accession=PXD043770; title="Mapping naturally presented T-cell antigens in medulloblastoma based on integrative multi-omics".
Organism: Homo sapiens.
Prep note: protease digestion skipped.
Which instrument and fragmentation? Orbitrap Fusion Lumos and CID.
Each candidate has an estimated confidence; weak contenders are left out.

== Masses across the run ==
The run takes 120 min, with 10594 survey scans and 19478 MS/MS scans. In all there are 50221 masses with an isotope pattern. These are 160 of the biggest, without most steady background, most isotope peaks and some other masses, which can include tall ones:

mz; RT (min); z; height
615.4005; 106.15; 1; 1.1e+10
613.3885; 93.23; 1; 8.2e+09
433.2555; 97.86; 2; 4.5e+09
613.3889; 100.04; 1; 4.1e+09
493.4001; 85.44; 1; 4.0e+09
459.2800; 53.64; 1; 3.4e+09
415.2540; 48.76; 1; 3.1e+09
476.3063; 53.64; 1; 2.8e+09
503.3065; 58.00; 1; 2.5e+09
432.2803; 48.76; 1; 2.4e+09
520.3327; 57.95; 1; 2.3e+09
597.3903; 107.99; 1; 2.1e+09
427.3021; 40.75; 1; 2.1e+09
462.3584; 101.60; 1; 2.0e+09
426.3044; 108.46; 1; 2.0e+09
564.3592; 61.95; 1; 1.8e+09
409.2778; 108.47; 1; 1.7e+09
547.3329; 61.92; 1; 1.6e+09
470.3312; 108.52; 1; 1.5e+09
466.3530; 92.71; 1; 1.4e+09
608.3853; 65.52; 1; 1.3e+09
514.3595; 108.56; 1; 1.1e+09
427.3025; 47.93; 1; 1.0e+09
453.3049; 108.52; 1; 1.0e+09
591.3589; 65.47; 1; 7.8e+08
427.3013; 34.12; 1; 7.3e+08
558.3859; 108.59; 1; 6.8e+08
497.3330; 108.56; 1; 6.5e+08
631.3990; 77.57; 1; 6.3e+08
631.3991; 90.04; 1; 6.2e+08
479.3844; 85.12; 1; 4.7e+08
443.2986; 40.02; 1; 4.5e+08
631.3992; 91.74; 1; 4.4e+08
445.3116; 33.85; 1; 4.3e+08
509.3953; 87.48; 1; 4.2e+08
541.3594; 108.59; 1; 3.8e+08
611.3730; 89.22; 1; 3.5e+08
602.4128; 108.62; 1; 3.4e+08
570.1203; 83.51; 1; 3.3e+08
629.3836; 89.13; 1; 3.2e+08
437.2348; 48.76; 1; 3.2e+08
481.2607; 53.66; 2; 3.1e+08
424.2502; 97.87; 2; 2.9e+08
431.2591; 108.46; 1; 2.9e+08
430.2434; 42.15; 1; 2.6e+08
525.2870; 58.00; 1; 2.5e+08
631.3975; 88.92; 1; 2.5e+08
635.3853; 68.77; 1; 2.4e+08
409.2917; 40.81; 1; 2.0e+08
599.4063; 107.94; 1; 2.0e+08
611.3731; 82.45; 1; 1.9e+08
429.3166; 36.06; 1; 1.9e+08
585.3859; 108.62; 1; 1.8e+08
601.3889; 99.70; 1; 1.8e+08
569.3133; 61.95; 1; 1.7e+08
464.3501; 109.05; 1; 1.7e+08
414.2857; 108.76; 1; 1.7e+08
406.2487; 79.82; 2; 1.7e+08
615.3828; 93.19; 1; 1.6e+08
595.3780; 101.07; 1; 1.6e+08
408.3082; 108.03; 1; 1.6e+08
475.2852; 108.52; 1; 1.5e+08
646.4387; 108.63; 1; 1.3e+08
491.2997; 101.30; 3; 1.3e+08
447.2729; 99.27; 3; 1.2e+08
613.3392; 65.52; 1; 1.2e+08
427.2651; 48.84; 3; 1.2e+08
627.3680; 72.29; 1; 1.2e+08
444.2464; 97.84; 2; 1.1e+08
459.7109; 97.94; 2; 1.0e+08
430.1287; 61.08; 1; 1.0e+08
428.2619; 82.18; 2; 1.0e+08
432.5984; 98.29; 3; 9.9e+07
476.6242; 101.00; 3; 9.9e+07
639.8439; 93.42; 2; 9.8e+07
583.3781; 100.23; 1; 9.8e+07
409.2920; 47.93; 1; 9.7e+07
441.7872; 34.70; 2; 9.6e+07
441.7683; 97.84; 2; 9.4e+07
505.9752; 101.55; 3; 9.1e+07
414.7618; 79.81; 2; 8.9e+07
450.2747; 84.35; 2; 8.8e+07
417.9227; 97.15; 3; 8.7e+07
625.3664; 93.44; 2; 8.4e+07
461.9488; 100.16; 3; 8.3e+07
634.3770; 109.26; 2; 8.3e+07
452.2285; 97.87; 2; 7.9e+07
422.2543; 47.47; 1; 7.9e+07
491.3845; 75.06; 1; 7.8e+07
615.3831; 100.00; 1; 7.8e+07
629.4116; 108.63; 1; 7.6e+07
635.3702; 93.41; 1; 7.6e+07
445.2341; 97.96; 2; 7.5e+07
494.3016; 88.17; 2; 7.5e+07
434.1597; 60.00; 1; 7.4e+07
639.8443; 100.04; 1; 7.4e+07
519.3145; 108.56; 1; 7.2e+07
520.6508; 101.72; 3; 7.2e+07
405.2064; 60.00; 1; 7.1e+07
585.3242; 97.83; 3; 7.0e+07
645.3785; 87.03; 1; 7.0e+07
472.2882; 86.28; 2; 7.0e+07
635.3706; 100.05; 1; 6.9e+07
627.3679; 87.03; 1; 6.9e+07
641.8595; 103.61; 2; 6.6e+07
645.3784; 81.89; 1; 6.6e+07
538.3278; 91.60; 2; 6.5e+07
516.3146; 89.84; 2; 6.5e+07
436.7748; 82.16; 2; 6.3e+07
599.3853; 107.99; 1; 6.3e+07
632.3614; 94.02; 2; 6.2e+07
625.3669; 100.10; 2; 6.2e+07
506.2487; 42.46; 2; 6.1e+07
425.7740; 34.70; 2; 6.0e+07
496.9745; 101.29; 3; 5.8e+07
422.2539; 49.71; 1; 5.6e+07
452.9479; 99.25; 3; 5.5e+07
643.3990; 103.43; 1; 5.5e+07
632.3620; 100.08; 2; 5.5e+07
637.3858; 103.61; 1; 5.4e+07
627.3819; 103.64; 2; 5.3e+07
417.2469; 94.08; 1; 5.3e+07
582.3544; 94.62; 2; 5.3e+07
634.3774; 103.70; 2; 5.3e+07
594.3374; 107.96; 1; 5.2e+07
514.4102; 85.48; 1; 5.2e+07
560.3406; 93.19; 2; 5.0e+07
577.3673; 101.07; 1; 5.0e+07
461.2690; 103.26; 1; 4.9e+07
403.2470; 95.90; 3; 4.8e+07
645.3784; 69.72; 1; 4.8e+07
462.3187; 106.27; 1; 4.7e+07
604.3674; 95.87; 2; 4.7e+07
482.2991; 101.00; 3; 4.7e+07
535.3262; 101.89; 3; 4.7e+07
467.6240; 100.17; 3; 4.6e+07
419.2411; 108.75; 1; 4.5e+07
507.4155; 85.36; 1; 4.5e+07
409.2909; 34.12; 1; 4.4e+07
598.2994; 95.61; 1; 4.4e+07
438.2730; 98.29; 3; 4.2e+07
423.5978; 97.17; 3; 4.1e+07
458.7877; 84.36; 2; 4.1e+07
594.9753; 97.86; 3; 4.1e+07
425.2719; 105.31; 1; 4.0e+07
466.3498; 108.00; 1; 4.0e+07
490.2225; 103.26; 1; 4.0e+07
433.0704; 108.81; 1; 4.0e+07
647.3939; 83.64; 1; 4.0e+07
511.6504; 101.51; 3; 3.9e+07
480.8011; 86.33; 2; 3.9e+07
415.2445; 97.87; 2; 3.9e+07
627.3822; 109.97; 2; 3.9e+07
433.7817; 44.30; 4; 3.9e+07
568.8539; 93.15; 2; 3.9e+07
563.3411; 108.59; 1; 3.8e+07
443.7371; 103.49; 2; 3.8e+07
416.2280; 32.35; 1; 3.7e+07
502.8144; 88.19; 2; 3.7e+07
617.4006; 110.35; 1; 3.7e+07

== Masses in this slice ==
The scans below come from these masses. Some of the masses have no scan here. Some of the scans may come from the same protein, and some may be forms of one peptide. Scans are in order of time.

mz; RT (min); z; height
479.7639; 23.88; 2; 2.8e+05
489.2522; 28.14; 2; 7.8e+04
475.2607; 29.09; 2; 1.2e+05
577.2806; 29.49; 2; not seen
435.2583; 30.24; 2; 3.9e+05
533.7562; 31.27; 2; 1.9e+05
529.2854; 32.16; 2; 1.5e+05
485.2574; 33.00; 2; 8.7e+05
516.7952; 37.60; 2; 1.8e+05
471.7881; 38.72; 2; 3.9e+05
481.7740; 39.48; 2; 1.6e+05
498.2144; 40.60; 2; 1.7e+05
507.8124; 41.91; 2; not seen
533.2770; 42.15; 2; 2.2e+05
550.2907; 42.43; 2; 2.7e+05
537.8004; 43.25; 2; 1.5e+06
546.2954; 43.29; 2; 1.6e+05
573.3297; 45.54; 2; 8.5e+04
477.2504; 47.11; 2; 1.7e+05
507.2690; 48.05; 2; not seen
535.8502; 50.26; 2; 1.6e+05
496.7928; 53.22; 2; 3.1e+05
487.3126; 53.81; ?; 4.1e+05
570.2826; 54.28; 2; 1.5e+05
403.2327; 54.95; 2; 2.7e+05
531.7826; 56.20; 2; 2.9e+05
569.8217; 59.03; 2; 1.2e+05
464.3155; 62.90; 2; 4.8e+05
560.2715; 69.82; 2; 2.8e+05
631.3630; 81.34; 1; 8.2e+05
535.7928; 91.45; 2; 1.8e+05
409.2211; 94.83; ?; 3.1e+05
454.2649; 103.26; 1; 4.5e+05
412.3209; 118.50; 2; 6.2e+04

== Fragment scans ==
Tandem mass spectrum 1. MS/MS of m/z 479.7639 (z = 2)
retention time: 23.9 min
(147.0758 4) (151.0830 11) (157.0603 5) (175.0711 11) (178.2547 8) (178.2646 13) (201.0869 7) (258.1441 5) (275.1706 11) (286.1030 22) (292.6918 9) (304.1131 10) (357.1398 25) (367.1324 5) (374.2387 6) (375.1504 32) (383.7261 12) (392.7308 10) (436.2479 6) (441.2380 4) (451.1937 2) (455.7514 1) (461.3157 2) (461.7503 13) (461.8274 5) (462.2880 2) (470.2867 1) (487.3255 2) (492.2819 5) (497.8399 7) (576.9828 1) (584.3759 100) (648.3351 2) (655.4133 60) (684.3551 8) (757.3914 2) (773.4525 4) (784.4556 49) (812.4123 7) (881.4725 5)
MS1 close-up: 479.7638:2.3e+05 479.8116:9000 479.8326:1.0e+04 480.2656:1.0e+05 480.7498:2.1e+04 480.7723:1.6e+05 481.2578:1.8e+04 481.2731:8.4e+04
Possible peptides:
#1 SSEAPLVQK | near certain, 99%
Protein: Nesprin-2 (SYNE2, Q8WXH0)
Peak annotations:
147.0758: a(2)
157.0603: b(2)-H2O
175.0711: b(2)
201.0869: internal EA
258.1441: y(2)-NH3
275.1706: y(2)
286.1030: b(3)-H2O
292.6918: y(5)²⁺
304.1131: b(3)
357.1398: b(4)-H2O
374.2387: y(3)
375.1504: b(4)
383.7261: y(7)-H2O²⁺
392.7308: y(7)²⁺
436.2479: y(8)²⁺
487.3255: y(4)
584.3759: y(5)
655.4133: y(6)
684.3551: b(7)
784.4556: y(7)
812.4123: b(8)

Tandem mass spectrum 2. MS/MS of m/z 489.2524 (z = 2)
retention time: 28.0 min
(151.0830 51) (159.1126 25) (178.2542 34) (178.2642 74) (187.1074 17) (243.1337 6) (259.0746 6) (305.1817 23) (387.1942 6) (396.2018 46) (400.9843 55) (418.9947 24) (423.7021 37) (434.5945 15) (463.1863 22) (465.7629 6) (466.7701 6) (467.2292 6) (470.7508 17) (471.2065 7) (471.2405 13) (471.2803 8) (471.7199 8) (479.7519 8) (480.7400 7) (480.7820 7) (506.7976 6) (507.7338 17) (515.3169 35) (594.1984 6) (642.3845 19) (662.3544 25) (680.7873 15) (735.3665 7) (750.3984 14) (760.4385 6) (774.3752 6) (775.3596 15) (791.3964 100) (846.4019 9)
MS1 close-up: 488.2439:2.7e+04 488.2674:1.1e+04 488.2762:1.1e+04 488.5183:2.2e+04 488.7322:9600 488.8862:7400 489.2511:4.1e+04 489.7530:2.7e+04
Possible peptides:
#1 SVEM[Oxidation]PLTGK | near certain, 99%
Protein: Splicing factor Cactin (CACTIN, Q8WUQ7)
Peak annotations:
159.1126: a(2)
187.1074: b(2)
305.1817: y(3)
387.1942: y(7)-H2O²⁺
396.2018: y(7)²⁺
463.1863: b(4)
480.7400: precursor-NH3²⁺
515.3169: y(5)
662.3544: y(6)
774.3752: b(7)
791.3964: y(7)

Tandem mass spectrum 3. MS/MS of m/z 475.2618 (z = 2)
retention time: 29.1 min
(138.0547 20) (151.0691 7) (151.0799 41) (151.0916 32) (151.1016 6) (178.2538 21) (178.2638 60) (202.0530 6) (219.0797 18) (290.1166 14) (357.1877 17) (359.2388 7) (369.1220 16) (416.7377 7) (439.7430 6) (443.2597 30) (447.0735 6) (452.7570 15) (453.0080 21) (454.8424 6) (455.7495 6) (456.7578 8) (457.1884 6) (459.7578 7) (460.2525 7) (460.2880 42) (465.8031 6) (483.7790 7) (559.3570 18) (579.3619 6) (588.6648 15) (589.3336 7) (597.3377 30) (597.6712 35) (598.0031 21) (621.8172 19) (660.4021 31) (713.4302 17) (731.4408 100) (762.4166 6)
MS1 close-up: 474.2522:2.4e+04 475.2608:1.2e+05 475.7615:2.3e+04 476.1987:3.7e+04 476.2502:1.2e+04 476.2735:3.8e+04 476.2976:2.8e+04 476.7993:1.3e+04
Possible peptides:
#1 AM[Oxidation]ATVTALR | near certain, 99%
Protein: Fructose-bisphosphate aldolase A (ALDOA, P04075) (or a close relative)
Peak annotations:
219.0797: b(2)
290.1166: b(3)
359.2388: y(3)
439.7430: y(8)²⁺
443.2597: y(4)-NH3
460.2880: y(4)
559.3570: y(5)
660.4021: y(6)
713.4302: y(7)-H2O
731.4408: y(7)

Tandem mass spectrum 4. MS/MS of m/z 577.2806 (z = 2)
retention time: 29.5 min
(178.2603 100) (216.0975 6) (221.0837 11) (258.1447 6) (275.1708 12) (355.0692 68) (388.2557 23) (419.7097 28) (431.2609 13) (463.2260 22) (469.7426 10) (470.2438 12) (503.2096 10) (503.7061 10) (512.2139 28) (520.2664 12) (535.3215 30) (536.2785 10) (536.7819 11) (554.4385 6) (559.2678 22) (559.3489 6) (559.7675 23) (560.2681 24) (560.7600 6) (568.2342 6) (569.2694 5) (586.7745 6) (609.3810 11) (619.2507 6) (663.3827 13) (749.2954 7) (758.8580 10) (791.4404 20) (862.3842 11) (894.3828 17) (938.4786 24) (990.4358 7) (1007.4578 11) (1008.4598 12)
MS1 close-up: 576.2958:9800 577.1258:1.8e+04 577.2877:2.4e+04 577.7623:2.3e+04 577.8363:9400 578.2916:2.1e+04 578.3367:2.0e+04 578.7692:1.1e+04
Possible peptides:
#1 KEMDDFLQK | likely, 75%
#2 QFETEMLQK | long shot, 15%
#3 EVSPM[Oxidation]YGVQK | long shot, 5%
Another sequence also explains some of the peaks.
Protein: Phosphomannomutase 2 (PMM2, O15305), if the peptide is right
Peak annotations under the best match:
258.1447: b(2)
275.1708: y(2)
388.2557: y(3)
535.3215: y(4)
619.2507: b(5)
749.2954: b(6)-NH3
990.4358: b(8)-NH3
1007.4578: b(8)
1008.4598: b(8) 13C

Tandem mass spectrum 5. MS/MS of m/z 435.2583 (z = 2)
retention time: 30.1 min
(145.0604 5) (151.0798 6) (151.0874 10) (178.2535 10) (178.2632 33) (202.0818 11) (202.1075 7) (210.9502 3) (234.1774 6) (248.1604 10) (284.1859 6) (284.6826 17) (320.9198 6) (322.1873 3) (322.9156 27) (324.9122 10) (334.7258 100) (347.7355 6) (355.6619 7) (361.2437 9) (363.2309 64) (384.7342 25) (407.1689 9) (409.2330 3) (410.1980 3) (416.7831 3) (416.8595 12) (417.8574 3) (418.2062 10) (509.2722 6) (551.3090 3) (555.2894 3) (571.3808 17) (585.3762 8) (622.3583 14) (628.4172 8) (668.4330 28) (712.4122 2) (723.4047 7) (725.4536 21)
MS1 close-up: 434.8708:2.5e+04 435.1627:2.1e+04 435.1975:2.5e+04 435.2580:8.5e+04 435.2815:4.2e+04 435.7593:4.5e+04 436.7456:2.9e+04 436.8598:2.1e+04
Possible peptides:
#1 SGGPPIITK | near certain, 99%
Protein: Metabotropic glutamate receptor 4 (GRM4, Q14833)
Peak annotations:
145.0604: b(2)
202.0818: b(3)
248.1604: y(2)
361.2437: y(3)
363.2309: y(7)²⁺
509.2722: b(6)
571.3808: y(5)
622.3583: b(7)
668.4330: y(6)
723.4047: b(8)
725.4536: y(7)

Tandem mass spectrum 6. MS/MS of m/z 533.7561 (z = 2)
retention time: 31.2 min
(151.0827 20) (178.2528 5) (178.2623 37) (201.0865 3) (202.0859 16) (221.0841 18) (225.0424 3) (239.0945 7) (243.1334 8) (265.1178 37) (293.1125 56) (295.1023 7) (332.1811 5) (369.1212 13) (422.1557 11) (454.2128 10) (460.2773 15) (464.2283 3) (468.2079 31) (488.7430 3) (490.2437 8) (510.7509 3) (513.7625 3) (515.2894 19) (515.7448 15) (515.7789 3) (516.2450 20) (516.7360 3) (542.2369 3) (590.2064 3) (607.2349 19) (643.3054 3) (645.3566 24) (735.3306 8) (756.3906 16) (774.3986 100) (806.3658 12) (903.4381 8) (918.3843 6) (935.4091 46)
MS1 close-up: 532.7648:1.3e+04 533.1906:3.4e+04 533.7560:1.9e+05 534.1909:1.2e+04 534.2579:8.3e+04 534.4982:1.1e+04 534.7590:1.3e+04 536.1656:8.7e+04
Possible peptides:
#1 YEENAKAEL | near certain, 99%
Protein: BBSome complex member BBS2 (BBS2, Q9BXC9)
Peak annotations:
201.0865: internal AE
243.1334: y(2)-H2O
265.1178: a(2)
293.1125: b(2)
332.1811: y(3)
422.1557: b(3)
460.2773: y(4)
468.2079: b(8)²⁺
590.2064: b(5)-NH3
607.2349: b(5)
645.3566: y(6)
735.3306: b(6)
756.3906: y(7)-H2O
774.3986: y(7)
806.3658: b(7)
903.4381: y(8)
918.3843: b(8)-NH3
935.4091: b(8)

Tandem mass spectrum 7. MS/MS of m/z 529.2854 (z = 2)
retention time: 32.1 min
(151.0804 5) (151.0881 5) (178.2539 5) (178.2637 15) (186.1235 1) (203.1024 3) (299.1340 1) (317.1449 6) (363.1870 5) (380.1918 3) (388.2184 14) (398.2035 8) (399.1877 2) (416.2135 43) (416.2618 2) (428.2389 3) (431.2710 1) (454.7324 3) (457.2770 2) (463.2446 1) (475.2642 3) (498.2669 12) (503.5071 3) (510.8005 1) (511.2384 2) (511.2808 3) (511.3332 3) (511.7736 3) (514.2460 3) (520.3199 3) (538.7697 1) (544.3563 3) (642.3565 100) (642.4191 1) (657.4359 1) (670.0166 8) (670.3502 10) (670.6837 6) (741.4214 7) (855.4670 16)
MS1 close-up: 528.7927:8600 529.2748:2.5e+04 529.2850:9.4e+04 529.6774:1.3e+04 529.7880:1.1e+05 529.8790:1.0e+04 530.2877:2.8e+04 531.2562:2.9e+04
Possible peptides:
#1 TTNVPEIQR | near certain, 99%
Protein: ATP-dependent RNA helicase DHX8 (DHX8, Q14562)
Peak annotations:
203.1024: b(2)
299.1340: b(3)-H2O
317.1449: b(3)
388.2184: a(4)
398.2035: b(4)-H2O
399.1877: b(4)-NH3
416.2135: b(4)
416.2618: y(3)
428.2389: y(7)²⁺
642.3565: y(5)
741.4214: y(6)
855.4670: y(7)

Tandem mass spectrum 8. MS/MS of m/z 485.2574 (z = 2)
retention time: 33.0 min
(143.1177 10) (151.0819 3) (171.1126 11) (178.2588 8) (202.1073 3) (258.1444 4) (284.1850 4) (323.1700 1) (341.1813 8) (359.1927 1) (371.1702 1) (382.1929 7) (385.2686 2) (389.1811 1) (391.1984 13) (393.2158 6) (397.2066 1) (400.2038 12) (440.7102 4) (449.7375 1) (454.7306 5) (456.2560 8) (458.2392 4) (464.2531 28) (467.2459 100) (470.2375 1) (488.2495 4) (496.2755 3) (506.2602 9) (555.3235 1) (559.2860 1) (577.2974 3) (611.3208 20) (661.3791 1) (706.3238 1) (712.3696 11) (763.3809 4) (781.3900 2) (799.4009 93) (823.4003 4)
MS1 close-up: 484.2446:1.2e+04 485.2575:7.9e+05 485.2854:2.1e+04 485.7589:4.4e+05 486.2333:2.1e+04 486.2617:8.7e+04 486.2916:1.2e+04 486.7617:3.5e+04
Possible peptides:
#1 AVSTFAM[Oxidation]VK | near certain, 99%
Protein: 7-dehydrocholesterol reductase (DHCR7, Q9UBM7)
Peak annotations:
143.1177: a(2)
171.1126: b(2)
258.1444: b(3)
341.1813: b(4)-H2O
359.1927: b(4)
391.1984: y(7)-H2O²⁺
393.2158: y(3)
400.2038: y(7)²⁺
449.7375: y(8)²⁺
464.2531: y(4)
488.2495: b(5)-H2O
506.2602: b(5)
559.2860: b(6)-H2O
577.2974: b(6)
611.3208: y(5)
706.3238: b(7)-H2O
712.3696: y(6)
781.3900: y(7)-H2O
799.4009: y(7)
823.4003: b(8)

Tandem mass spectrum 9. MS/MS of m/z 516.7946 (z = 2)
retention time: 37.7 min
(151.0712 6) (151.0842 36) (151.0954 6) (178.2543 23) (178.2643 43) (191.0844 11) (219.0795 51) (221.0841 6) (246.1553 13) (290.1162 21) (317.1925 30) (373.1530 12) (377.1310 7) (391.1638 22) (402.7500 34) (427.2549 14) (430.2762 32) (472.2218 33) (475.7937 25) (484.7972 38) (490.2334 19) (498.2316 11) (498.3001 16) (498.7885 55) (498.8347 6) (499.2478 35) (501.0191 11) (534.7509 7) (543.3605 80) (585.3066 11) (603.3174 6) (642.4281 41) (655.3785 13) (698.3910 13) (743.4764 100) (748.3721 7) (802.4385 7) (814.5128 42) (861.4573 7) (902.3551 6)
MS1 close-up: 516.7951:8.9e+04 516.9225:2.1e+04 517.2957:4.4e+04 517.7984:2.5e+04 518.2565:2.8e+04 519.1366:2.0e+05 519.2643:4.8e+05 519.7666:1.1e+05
Possible peptides:
#1 M[Oxidation]AATVIIAAR | near certain, 99%
Protein: Membrane protein MLC1 (MLC1, Q15049)
Peak annotations:
191.0844: a(2)
219.0795: b(2)
246.1553: y(2)
290.1162: b(3)
317.1925: y(3)
373.1530: b(4)-H2O
391.1638: b(4)
430.2762: y(4)
472.2218: b(5)-H2O
484.7972: precursor-CH4SO²⁺
490.2334: b(5)
543.3605: y(5)
585.3066: b(6)-H2O
603.3174: b(6)
642.4281: y(6)
698.3910: b(7)-H2O
743.4764: y(7)
814.5128: y(8)

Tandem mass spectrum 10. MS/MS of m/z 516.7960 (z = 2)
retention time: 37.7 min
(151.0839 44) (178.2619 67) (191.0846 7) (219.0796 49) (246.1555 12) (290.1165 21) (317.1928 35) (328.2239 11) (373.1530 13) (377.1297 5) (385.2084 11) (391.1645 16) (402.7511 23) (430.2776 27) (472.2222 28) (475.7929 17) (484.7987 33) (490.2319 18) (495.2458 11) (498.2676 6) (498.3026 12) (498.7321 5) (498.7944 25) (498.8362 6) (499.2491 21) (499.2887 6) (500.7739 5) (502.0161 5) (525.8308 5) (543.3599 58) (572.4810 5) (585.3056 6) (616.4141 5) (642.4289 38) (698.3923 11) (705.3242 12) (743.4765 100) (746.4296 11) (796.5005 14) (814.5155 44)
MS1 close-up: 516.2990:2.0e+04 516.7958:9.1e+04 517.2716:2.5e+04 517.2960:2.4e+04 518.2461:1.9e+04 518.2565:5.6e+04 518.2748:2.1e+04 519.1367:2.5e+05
The same precursor as scan 9 and at about the same time. The peaks in common include that scan's b(5), y(2), y(3), y(4), y(5), y(6), y(7) and y(8).
Possible peptides:
#1 M[Oxidation]AATVIIAAR | near certain, 99%
Protein: Membrane protein MLC1 (MLC1, Q15049)
Peak annotations:
191.0846: a(2)
219.0796: b(2)
246.1555: y(2)
290.1165: b(3)
317.1928: y(3)
373.1530: b(4)-H2O
391.1645: b(4)
430.2776: y(4)
472.2222: b(5)-H2O
484.7987: precursor-CH4SO²⁺
490.2319: b(5)
543.3599: y(5)
585.3056: b(6)-H2O
642.4289: y(6)
698.3923: b(7)-H2O
743.4765: y(7)
796.5005: y(8)-H2O
814.5155: y(8)

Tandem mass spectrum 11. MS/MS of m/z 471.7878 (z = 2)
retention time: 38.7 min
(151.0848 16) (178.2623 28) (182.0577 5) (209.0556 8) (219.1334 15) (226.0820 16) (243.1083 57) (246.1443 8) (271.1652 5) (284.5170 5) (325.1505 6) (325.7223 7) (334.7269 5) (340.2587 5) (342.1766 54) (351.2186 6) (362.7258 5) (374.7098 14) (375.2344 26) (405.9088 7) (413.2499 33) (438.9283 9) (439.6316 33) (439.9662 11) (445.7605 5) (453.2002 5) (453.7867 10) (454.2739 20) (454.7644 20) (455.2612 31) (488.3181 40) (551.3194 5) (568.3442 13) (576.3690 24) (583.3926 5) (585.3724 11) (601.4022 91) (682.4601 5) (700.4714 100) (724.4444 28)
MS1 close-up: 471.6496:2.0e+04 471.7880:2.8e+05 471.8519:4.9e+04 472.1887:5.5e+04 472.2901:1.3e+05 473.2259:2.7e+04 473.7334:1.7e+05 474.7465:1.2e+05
Possible peptides:
#1 NQVILRTV | near certain, 99%
Protein: Probable ATP-dependent RNA helicase DDX60-like (DDX60L, Q5H9U9)
Peak annotations:
219.1334: y(2)
226.0820: b(2)-NH3
243.1083: b(2)
325.1505: b(3)-NH3
342.1766: b(3)
362.7258: b(6)²⁺
375.2344: y(3)
413.2499: b(7)²⁺
455.2612: b(4)
488.3181: y(4)
551.3194: b(5)-NH3
568.3442: b(5)
583.3926: y(5)-H2O
601.4022: y(5)
682.4601: y(6)-H2O
700.4714: y(6)
724.4444: b(6)

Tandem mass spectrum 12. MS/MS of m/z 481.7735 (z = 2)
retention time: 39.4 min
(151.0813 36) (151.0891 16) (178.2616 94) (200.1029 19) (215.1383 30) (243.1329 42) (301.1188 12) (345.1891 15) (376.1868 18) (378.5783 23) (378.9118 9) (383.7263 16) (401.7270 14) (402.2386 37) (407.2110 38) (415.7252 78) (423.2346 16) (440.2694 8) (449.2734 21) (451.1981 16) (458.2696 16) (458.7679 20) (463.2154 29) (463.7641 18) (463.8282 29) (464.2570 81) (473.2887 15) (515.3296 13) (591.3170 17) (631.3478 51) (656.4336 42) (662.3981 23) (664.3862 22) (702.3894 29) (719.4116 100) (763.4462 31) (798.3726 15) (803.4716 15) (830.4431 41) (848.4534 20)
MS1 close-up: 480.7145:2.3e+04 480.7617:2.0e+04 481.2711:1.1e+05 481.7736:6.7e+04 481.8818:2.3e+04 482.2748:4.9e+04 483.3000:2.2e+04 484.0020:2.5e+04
Possible peptides:
#1 AQTFIQRV | very likely, 90%
Protein: DENN domain-containing protein 3 (DENND3, A2RUS2)
Peak annotations:
200.1029: b(2)
423.2346: b(7)²⁺
515.3296: y(4)
662.3981: y(5)
763.4462: y(6)

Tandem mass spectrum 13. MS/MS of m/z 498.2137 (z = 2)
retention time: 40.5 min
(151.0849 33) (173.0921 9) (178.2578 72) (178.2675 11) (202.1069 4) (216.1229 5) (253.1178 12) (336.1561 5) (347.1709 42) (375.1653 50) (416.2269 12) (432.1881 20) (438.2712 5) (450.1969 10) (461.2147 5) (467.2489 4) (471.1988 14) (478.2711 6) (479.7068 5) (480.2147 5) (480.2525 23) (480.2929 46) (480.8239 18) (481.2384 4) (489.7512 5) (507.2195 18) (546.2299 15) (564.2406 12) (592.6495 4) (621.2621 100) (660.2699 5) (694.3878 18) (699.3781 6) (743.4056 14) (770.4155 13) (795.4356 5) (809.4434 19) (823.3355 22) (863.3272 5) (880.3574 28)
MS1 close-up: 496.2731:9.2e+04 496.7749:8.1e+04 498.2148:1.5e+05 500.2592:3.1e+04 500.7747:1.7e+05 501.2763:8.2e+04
Possible peptides:
#1 GGPYGGGNYGP | near certain, 99%
Protein: Heterogeneous nuclear ribonucleoproteins A2/B1 (HNRNPA2B1, P22626)
Peak annotations:
173.0921: y(2)
336.1561: y(3)
347.1709: a(4)
375.1653: b(4)
432.1881: b(5)
450.1969: y(4)
471.1988: b(6)-H2O
507.2195: y(5)
546.2299: b(7)
564.2406: y(6)
621.2621: y(7)
660.2699: b(8)
823.3355: b(9)
863.3272: b(10)-NH3
880.3574: b(10)

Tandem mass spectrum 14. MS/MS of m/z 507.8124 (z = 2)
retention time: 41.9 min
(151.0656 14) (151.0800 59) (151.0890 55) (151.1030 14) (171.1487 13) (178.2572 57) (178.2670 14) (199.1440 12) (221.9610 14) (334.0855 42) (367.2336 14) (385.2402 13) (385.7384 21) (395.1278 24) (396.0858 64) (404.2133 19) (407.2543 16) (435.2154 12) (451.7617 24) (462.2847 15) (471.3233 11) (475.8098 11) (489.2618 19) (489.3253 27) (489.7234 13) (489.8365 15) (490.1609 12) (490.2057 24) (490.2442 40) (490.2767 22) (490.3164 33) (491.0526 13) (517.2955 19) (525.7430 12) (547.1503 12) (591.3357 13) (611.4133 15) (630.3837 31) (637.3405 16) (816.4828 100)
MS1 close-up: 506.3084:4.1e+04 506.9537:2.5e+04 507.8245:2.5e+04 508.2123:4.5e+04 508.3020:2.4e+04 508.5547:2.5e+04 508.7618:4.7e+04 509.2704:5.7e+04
Possible peptides:
#1 VVSVILEQK | near certain, 99%
Protein: Rabankyrin-5 (ANKFY1, Q9P2R3)
Peak annotations:
171.1487: a(2)
199.1440: b(2)
367.2336: b(4)-H2O
385.2402: b(4)
404.2133: y(3)
517.2955: y(4)
611.4133: b(6)
630.3837: y(5)
816.4828: y(7)

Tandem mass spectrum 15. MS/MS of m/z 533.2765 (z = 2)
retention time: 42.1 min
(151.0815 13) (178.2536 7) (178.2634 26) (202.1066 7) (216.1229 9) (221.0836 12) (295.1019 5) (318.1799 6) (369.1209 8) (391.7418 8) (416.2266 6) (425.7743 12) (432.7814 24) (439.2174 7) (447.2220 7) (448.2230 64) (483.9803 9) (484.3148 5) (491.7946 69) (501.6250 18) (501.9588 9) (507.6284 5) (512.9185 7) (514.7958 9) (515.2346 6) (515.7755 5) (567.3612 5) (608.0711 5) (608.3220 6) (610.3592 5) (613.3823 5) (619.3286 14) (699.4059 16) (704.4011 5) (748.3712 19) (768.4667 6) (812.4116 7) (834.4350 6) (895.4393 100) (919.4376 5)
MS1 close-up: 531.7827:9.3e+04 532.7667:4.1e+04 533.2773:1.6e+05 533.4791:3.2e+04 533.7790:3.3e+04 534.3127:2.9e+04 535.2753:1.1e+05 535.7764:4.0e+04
Possible peptides:
#1 AVFEETLEK | near certain, 99%
Protein: Complex I assembly factor TMEM126B, mitochondrial (TMEM126B, Q8IUX1)
Peak annotations:
318.1799: b(3)
439.2174: y(7)-H2O²⁺
447.2220: b(4)
448.2230: y(7)²⁺
619.3286: y(5)
748.3712: y(6)
895.4393: y(7)
919.4376: b(8)

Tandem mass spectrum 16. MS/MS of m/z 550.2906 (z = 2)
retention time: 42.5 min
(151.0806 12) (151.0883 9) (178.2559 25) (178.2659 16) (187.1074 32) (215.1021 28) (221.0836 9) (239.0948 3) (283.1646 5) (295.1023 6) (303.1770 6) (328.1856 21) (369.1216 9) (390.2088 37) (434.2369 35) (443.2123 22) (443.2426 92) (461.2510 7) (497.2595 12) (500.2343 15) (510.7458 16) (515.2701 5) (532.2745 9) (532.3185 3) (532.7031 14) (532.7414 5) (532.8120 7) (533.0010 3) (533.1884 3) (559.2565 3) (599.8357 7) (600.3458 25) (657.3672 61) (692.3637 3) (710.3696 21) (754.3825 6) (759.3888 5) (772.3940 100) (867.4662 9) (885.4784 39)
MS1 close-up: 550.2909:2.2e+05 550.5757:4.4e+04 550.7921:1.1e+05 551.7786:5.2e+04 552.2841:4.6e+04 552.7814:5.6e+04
Possible peptides:
#1 DVIDGPISQR | near certain, 99%
Protein: Signal-induced proliferation-associated 1-like protein 1 (SIPA1L1, O43166)
Peak annotations:
187.1074: a(2)
215.1021: b(2)
303.1770: y(2)
328.1856: b(3)
390.2088: y(3)
434.2369: y(8)-H2O²⁺
443.2123: b(4)
443.2426: y(8)²⁺
500.2343: b(5)
600.3458: y(5)
657.3672: y(6)
692.3637: b(7)-H2O
710.3696: b(7)
754.3825: y(7)-H2O
772.3940: y(7)
867.4662: y(8)-H2O
885.4784: y(8)

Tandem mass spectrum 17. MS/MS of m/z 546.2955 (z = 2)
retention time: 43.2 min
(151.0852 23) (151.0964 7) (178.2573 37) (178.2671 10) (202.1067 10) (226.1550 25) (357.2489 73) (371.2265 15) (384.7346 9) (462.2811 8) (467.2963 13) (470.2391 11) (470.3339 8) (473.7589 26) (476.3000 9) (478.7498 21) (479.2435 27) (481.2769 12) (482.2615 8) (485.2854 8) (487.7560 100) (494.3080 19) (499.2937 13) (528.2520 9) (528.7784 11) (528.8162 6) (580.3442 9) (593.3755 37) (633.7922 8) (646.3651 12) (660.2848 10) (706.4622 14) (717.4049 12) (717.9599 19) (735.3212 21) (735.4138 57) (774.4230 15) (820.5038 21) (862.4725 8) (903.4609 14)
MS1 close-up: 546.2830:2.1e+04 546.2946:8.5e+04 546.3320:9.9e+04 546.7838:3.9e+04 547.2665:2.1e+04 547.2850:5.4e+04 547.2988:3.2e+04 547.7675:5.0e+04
Possible peptides:
#1 TQRIFQEAV | near certain, 99%
Protein: Notch-regulated ankyrin repeat-containing protein (NRARP, Q7Z6K4)
Peak annotations:
478.7498: b(8)-H2O²⁺
479.2435: b(8)-NH3²⁺
482.2615: b(4)-NH3
487.7560: b(8)²⁺
499.2937: b(4)
646.3651: b(5)
774.4230: b(6)
862.4725: y(7)
903.4609: b(7)
Another precursor seems to contribute: GTINIVHPKL, charge 2, m/z 546.33; its peaks: y(3) 357.2489, y(4) 494.3080, y(5) 593.3755, y(6) 706.4622, b(7) 735.4138, y(7) 820.5038

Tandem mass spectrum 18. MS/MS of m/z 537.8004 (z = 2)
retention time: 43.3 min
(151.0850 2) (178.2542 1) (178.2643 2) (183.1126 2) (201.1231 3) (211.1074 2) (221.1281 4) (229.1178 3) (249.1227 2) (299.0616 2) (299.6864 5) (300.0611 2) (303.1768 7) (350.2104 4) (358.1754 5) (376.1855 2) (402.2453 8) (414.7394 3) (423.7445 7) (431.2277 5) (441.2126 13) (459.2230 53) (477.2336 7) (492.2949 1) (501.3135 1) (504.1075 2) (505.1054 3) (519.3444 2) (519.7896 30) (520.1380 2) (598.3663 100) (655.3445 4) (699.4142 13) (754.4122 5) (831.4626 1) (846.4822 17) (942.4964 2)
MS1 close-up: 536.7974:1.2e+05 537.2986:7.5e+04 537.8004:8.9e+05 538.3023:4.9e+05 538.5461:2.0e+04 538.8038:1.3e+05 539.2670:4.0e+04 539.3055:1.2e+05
Possible peptides:
#1 EVFTPVVQR | near certain, 99%
Protein: C-Maf-inducing protein (CMIP, Q8IY22)
Peak annotations:
201.1231: a(2)
211.1074: b(2)-H2O
221.1281: internal FT-CO
229.1178: b(2)
249.1227: internal FT
299.6864: y(5)²⁺
303.1768: y(2)
350.2104: y(6)²⁺
358.1754: b(3)-H2O
376.1855: b(3)
402.2453: y(3)
414.7394: y(7)-H2O²⁺
423.7445: y(7)²⁺
459.2230: b(4)-H2O
477.2336: b(4)
501.3135: y(4)
598.3663: y(5)
655.3445: b(6)-H2O
699.4142: y(6)
754.4122: b(7)-H2O
846.4822: y(7)

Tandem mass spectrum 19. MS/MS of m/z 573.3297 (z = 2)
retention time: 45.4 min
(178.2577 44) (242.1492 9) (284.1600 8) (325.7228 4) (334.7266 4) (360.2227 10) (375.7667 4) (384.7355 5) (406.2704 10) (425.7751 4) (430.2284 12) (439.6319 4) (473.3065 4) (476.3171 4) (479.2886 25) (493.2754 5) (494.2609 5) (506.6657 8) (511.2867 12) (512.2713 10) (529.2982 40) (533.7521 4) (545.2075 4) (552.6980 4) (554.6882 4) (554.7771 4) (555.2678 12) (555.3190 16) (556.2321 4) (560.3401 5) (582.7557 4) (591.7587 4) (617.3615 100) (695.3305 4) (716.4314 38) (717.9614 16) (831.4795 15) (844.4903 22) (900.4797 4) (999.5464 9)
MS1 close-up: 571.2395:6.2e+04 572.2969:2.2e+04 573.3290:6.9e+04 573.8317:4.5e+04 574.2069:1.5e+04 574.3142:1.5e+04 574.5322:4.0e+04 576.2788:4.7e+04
Possible peptides:
#1 STLQVGSLNVK | near certain, 99%
Protein: Hydroxyacylglutathione hydrolase, mitochondrial (HAGH, Q16775)
Peak annotations:
242.1492: internal LQ
284.1600: b(3)-H2O
360.2227: y(3)
430.2284: b(4)
473.3065: y(4)
479.2886: y(9)²⁺
511.2867: b(5)-H2O
512.2713: b(5)-NH3
529.2982: b(5)
560.3401: y(5)
617.3615: y(6)
716.4314: y(7)
844.4903: y(8)
900.4797: b(9)
999.5464: b(10)

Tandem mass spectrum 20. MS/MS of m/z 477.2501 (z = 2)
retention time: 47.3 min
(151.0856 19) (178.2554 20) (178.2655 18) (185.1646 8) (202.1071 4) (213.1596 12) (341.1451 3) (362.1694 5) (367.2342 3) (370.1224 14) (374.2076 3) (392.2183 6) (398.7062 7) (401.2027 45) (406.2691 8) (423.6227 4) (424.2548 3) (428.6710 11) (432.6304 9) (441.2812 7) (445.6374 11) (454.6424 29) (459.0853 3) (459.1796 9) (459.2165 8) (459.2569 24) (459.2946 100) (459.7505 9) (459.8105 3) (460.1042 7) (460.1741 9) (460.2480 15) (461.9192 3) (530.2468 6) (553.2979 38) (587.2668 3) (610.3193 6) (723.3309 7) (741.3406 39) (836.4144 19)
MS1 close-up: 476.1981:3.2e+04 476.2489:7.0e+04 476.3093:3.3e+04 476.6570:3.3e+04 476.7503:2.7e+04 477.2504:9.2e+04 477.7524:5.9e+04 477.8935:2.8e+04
Possible peptides:
#1 LVPGGEGPEV | near certain, 99%
Protein: U6 snRNA-associated Sm-like protein LSm5 (LSM5, Q9Y4Y9)
Peak annotations:
185.1646: a(2)
213.1596: b(2)
341.1451: internal PGGE
367.2342: b(4)
401.2027: y(4)
424.2548: b(5)
530.2468: y(5)
553.2979: b(6)
587.2668: y(6)
610.3193: b(7)
723.3309: y(8)-H2O
741.3406: y(8)
836.4144: b(9)

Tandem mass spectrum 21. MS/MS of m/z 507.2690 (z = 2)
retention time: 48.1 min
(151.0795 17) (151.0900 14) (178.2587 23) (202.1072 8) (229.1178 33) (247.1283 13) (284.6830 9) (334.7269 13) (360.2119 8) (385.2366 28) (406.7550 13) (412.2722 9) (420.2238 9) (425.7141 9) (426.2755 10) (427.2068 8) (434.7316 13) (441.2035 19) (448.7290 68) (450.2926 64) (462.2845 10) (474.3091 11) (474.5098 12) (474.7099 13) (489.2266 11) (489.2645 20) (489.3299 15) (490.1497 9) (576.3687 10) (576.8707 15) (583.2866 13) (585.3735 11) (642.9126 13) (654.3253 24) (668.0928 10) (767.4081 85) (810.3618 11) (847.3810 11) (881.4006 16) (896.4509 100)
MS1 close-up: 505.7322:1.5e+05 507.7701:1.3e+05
Possible peptides:
#1 KQYYALEV | near certain, 99%
Protein: COP9 signalosome complex subunit 5 (COPS5, Q92905)
Peak annotations:
229.1178: y(2)-H2O
247.1283: y(2)
360.2119: y(3)
420.2238: b(3)
448.7290: b(7)²⁺
583.2866: b(4)
654.3253: b(5)
767.4081: b(6)
896.4509: b(7)

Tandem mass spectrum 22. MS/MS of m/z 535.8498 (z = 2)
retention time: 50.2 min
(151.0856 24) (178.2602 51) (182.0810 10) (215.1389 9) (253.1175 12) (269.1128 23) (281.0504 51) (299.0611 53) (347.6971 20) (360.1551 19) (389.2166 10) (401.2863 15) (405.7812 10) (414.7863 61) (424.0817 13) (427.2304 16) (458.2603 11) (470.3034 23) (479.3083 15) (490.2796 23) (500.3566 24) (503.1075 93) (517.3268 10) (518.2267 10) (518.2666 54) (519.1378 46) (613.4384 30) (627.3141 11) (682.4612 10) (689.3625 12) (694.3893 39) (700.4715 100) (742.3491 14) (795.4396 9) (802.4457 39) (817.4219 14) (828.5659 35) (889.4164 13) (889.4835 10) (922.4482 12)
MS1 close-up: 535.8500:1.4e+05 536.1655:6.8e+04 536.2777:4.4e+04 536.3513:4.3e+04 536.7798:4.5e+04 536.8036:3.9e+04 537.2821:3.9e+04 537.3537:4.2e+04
Possible peptides:
#1 LEKSLVRLL | near certain, 99%
Protein: Ribonuclease pancreatic (RNASE1, P07998)
Peak annotations:
215.1389: a(2)
401.2863: y(3)
405.7812: y(7)-H2O²⁺
414.7863: y(7)²⁺
458.2603: b(4)
470.3034: b(8)²⁺
479.3083: y(8)²⁺
500.3566: y(4)
613.4384: y(5)
682.4612: y(6)-H2O
700.4715: y(6)
828.5659: y(7)

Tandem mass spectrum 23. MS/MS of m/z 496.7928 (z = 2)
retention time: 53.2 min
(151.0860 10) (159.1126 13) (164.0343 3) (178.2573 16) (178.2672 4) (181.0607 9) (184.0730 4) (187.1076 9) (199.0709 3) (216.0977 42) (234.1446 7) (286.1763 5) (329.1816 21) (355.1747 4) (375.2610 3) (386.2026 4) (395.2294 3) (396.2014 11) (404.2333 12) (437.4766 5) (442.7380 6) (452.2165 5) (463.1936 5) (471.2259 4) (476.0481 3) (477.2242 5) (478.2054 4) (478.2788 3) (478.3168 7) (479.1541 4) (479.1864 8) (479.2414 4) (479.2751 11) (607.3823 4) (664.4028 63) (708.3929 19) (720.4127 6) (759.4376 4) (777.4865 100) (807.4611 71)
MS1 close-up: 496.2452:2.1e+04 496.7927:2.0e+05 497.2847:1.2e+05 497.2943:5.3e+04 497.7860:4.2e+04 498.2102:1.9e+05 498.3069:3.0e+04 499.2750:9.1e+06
Possible peptides:
#1 SQLGIFISK | near certain, 99%
Protein: PDZ domain-containing protein 11 (PDZD11, Q5EBL8)
Peak annotations:
199.0709: b(2)-NH3
216.0977: b(2)
234.1446: y(2)
329.1816: b(3)
386.2026: b(4)
607.3823: y(5)
664.4028: y(6)
759.4376: b(7)
777.4865: y(7)

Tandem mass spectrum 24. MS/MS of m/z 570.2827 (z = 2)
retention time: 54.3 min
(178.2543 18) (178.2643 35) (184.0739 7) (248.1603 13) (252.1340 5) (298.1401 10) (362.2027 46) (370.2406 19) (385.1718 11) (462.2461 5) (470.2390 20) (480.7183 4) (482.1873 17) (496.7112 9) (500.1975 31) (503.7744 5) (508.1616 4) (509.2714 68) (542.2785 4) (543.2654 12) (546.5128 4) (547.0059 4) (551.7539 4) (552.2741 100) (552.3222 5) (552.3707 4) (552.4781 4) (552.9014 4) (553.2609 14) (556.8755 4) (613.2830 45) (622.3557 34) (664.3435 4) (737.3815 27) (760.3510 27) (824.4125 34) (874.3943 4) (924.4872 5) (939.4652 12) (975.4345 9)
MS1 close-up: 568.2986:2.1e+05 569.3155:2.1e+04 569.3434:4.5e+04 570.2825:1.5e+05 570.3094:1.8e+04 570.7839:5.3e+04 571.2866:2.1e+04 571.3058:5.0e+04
Possible peptides:
#1 ESVSDLFNTK | near certain, 99%
Protein: Nesprin-2 (SYNE2, Q8WXH0)
Peak annotations:
248.1603: y(2)
298.1401: b(3)-H2O
362.2027: y(3)
385.1718: b(4)-H2O
462.2461: y(8)²⁺
500.1975: b(5)-H2O
509.2714: y(4)
613.2830: b(6)-H2O
622.3557: y(5)
737.3815: y(6)
760.3510: b(7)-H2O
824.4125: y(7)
874.3943: b(8)-H2O
975.4345: b(9)-H2O

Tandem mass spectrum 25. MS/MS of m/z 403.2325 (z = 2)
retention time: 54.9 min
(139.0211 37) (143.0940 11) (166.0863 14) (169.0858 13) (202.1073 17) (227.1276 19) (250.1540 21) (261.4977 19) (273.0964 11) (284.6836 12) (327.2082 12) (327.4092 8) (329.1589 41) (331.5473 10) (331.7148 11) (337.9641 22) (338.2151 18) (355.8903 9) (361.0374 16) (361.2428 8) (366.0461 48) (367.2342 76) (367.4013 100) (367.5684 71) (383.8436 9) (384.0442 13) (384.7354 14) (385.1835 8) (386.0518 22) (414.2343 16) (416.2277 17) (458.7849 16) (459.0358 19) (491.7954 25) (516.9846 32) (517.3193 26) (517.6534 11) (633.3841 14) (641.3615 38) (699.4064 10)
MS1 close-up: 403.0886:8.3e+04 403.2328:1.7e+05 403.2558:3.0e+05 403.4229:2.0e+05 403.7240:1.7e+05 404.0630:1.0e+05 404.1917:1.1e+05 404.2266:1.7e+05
Possible peptides:
#1 TAAAVGAVF-[Amidated] | very likely, 90%
Protein: NADH dehydrogenase [ubiquinone] 1 alpha subcomplex subunit 11 (NDUFA11, Q86Y39)
Peak annotations:
414.2343: b(5)
633.3841: y(7)
641.3615: b(8)

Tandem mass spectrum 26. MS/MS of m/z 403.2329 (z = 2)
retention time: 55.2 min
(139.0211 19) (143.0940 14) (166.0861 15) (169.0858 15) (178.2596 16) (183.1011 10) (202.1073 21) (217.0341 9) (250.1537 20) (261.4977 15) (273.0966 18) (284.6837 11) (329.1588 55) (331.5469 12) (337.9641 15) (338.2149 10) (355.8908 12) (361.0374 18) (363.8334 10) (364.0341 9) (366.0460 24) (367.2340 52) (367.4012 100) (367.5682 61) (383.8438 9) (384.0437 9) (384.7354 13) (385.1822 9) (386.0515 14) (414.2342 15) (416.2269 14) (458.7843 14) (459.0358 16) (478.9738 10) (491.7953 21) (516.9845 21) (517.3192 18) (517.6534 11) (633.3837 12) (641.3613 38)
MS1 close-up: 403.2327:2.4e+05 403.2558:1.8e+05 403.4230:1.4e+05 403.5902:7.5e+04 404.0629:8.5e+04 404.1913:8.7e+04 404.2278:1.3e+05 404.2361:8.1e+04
Same precursor as scan 25 and at about the same time. Recurring here: scan 25's b(5), b(8) and y(7).
Possible peptides:
#1 TAAAVGAVF-[Amidated] | very likely, 90%
Protein: NADH dehydrogenase [ubiquinone] 1 alpha subcomplex subunit 11 (NDUFA11, Q86Y39)
Peak annotations:
414.2342: b(5)
633.3837: y(7)
641.3613: b(8)

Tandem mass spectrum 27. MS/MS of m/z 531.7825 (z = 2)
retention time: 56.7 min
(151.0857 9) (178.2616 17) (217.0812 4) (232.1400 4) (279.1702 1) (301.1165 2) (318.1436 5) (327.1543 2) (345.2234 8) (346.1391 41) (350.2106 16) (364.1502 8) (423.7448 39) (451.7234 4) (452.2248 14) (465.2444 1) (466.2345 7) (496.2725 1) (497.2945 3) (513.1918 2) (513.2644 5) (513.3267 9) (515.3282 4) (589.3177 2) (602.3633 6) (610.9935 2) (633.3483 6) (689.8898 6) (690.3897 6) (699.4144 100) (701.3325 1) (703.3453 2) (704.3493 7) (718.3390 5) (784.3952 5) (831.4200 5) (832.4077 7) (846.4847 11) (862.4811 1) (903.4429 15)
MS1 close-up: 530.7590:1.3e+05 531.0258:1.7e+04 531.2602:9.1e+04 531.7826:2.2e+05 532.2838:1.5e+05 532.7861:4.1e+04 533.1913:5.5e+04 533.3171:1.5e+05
Possible peptides:
#1 DTFPSGIIGR | near certain, 99%
Protein: Cadherin EGF LAG seven-pass G-type receptor 3 (CELSR3, Q9NYQ7)
Peak annotations:
217.0812: b(2)
232.1400: y(2)
345.2234: y(3)
346.1391: b(3)-H2O
350.2106: y(7)²⁺
364.1502: b(3)
423.7448: y(8)²⁺
515.3282: y(5)
602.3633: y(6)
699.4144: y(7)
718.3390: b(7)
831.4200: b(8)
846.4847: y(8)

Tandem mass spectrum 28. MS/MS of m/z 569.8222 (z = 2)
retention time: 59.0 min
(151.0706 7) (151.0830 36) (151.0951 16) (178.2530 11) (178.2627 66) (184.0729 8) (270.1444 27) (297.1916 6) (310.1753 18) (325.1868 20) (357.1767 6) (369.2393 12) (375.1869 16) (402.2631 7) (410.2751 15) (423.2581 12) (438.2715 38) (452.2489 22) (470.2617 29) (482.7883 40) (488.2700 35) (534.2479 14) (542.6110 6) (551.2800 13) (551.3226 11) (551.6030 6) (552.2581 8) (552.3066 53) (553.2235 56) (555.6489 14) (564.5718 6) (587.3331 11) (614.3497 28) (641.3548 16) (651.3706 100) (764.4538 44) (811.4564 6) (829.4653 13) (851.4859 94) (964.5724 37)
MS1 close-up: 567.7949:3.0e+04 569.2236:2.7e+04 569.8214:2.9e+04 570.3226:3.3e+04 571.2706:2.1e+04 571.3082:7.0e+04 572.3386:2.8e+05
Possible peptides:
#1 SSLSLVEIYK | near certain, 99%
Protein: Transformation/transcription domain-associated protein (TRRAP, Q9Y4A5)
Peak annotations:
270.1444: b(3)-H2O
310.1753: y(2)
357.1767: b(4)-H2O
375.1869: b(4)
423.2581: y(3)
470.2617: b(5)-H2O
482.7883: y(8)²⁺
488.2700: b(5)
552.3066: y(4)
587.3331: b(6)
651.3706: y(5)
764.4538: y(6)
811.4564: b(8)-H2O
829.4653: b(8)
851.4859: y(7)
964.5724: y(8)

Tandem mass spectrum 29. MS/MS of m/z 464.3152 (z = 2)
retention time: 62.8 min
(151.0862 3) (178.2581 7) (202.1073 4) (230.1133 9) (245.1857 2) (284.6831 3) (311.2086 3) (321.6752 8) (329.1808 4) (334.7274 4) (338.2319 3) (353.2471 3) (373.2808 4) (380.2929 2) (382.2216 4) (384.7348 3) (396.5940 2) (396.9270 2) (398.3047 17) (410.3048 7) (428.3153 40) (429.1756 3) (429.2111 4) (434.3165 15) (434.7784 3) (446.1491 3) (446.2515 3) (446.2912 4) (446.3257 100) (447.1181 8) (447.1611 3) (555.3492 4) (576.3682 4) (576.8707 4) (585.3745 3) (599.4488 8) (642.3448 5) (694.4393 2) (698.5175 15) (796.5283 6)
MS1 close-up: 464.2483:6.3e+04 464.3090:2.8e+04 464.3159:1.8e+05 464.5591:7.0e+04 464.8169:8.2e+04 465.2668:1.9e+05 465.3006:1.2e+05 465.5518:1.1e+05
Possible peptides:
#1 TQVLIKLI | near certain, 99%
Protein: COP9 signalosome complex subunit 2 (COPS2, P61201)
Peak annotations:
230.1133: b(2)
245.1857: y(2)
329.1808: b(3)
373.2808: y(3)
555.3492: b(5)
599.4488: y(5)
698.5175: y(6)
796.5283: b(7)

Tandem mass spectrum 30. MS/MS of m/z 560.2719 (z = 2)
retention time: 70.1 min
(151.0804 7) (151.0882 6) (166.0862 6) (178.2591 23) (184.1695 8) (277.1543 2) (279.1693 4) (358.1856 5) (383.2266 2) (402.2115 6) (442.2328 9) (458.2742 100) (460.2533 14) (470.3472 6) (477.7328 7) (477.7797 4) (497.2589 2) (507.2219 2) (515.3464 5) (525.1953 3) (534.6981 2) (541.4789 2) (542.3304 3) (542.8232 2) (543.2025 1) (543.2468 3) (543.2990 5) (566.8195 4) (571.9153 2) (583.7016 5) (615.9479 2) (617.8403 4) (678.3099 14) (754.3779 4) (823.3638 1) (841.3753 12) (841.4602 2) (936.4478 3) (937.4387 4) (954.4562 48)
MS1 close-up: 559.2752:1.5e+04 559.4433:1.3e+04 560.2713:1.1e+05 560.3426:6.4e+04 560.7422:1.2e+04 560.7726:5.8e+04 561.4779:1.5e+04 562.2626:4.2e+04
Possible peptides:
#1 TTYPNTYIF | near certain, 99%
Protein: Short transient receptor potential channel 4-associated protein (TRPC4AP, Q8TEL6)
Peak annotations:
166.0862: y(1)
279.1693: y(2)
442.2328: y(3)
678.3099: b(6)
754.3779: y(6)
823.3638: b(7)-H2O
841.3753: b(7)
936.4478: b(8)-H2O
937.4387: b(8)-NH3
954.4562: b(8)

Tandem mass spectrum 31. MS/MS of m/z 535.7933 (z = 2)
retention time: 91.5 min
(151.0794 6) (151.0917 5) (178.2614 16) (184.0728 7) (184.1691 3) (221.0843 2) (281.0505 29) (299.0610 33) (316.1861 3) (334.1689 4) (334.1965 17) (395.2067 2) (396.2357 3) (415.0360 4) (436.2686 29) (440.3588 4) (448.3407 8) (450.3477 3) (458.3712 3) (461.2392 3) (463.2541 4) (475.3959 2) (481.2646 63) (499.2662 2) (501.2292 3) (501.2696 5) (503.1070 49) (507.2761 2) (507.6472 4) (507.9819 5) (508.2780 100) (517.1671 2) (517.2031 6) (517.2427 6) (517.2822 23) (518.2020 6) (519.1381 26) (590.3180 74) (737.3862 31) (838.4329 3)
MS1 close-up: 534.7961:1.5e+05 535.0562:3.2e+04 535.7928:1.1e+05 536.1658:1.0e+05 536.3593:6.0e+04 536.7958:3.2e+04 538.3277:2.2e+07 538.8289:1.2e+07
Possible peptides:
#1 YVVDIFTTL | very likely, 90%
Protein: Inward rectifier potassium channel 16 (KCNJ16, Q9NPI9)
Peak annotations:
316.1861: y(3)-H2O
334.1965: y(3)
463.2541: y(4)-H2O
481.2646: y(4)
590.3180: b(5)
737.3862: b(6)
838.4329: b(7)

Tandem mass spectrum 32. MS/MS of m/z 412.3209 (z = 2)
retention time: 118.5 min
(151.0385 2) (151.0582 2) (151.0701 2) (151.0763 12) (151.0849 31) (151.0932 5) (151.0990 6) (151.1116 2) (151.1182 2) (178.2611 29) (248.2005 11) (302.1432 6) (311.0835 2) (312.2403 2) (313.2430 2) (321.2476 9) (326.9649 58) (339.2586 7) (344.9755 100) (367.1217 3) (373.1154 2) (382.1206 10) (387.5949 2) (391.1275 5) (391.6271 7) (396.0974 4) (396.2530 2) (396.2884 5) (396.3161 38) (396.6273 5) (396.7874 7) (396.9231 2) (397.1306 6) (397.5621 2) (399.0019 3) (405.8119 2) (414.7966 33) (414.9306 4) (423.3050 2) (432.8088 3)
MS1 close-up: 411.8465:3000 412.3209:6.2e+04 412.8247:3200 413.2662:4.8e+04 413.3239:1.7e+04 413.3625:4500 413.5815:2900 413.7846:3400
Possible peptides: no peptide assigned

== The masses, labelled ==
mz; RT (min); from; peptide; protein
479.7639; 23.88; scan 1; SSEAPLVQK; SYNE2
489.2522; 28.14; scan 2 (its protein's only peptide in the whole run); SVEM[Oxidation]PLTGK; CACTIN (rests on one peptide)
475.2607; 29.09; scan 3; AM[Oxidation]ATVTALR; ALDOA (or a close relative)
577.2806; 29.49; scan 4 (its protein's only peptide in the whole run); KEMDDFLQK (uncertain); PMM2, if the peptide is right (rests on one peptide)
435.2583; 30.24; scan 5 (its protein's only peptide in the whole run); SGGPPIITK; GRM4 (rests on one peptide)
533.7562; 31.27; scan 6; YEENAKAEL; BBS2
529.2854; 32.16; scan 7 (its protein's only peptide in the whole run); TTNVPEIQR; DHX8 (rests on one peptide)
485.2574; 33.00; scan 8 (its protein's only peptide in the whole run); AVSTFAM[Oxidation]VK; DHCR7 (rests on one peptide)
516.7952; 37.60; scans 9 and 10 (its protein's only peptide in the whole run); M[Oxidation]AATVIIAAR; MLC1 (rests on one peptide)
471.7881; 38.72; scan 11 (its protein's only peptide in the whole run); NQVILRTV; DDX60L (rests on one peptide)
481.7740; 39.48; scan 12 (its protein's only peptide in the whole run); AQTFIQRV; DENND3 (rests on one peptide)
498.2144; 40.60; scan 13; GGPYGGGNYGP; HNRNPA2B1
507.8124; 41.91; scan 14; VVSVILEQK; ANKFY1
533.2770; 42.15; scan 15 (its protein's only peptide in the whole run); AVFEETLEK; TMEM126B (rests on one peptide)
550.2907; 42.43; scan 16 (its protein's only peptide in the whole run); DVIDGPISQR; SIPA1L1 (rests on one peptide)
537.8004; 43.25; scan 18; EVFTPVVQR; CMIP
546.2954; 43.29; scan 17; TQRIFQEAV; NRARP
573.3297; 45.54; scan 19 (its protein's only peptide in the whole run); STLQVGSLNVK; HAGH (rests on one peptide)
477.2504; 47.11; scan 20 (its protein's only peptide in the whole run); LVPGGEGPEV; LSM5 (rests on one peptide)
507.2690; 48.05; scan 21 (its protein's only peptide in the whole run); KQYYALEV; COPS5 (rests on one peptide)
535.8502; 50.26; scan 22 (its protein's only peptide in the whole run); LEKSLVRLL; RNASE1 (rests on one peptide)
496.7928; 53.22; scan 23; SQLGIFISK; PDZD11
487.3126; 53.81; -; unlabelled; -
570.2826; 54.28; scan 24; ESVSDLFNTK; SYNE2
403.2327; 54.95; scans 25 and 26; TAAAVGAVF-[Amidated]; NDUFA11
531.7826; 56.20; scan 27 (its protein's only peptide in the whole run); DTFPSGIIGR; CELSR3 (rests on one peptide)
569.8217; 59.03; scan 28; SSLSLVEIYK; TRRAP
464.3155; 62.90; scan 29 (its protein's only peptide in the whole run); TQVLIKLI; COPS2 (rests on one peptide)
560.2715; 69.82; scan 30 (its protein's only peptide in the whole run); TTYPNTYIF; TRPC4AP (rests on one peptide)
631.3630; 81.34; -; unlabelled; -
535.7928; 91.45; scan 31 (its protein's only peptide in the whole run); YVVDIFTTL; KCNJ16 (rests on one peptide)
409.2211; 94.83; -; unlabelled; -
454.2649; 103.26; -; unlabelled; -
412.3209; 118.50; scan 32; unlabelled; -

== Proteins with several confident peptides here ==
- Scans 1 and 24: 2 peptides of Nesprin-2 (SYNE2, Q8WXH0). These scans cover residues 1819-1828 and 2106-2114 of its 6885 residues.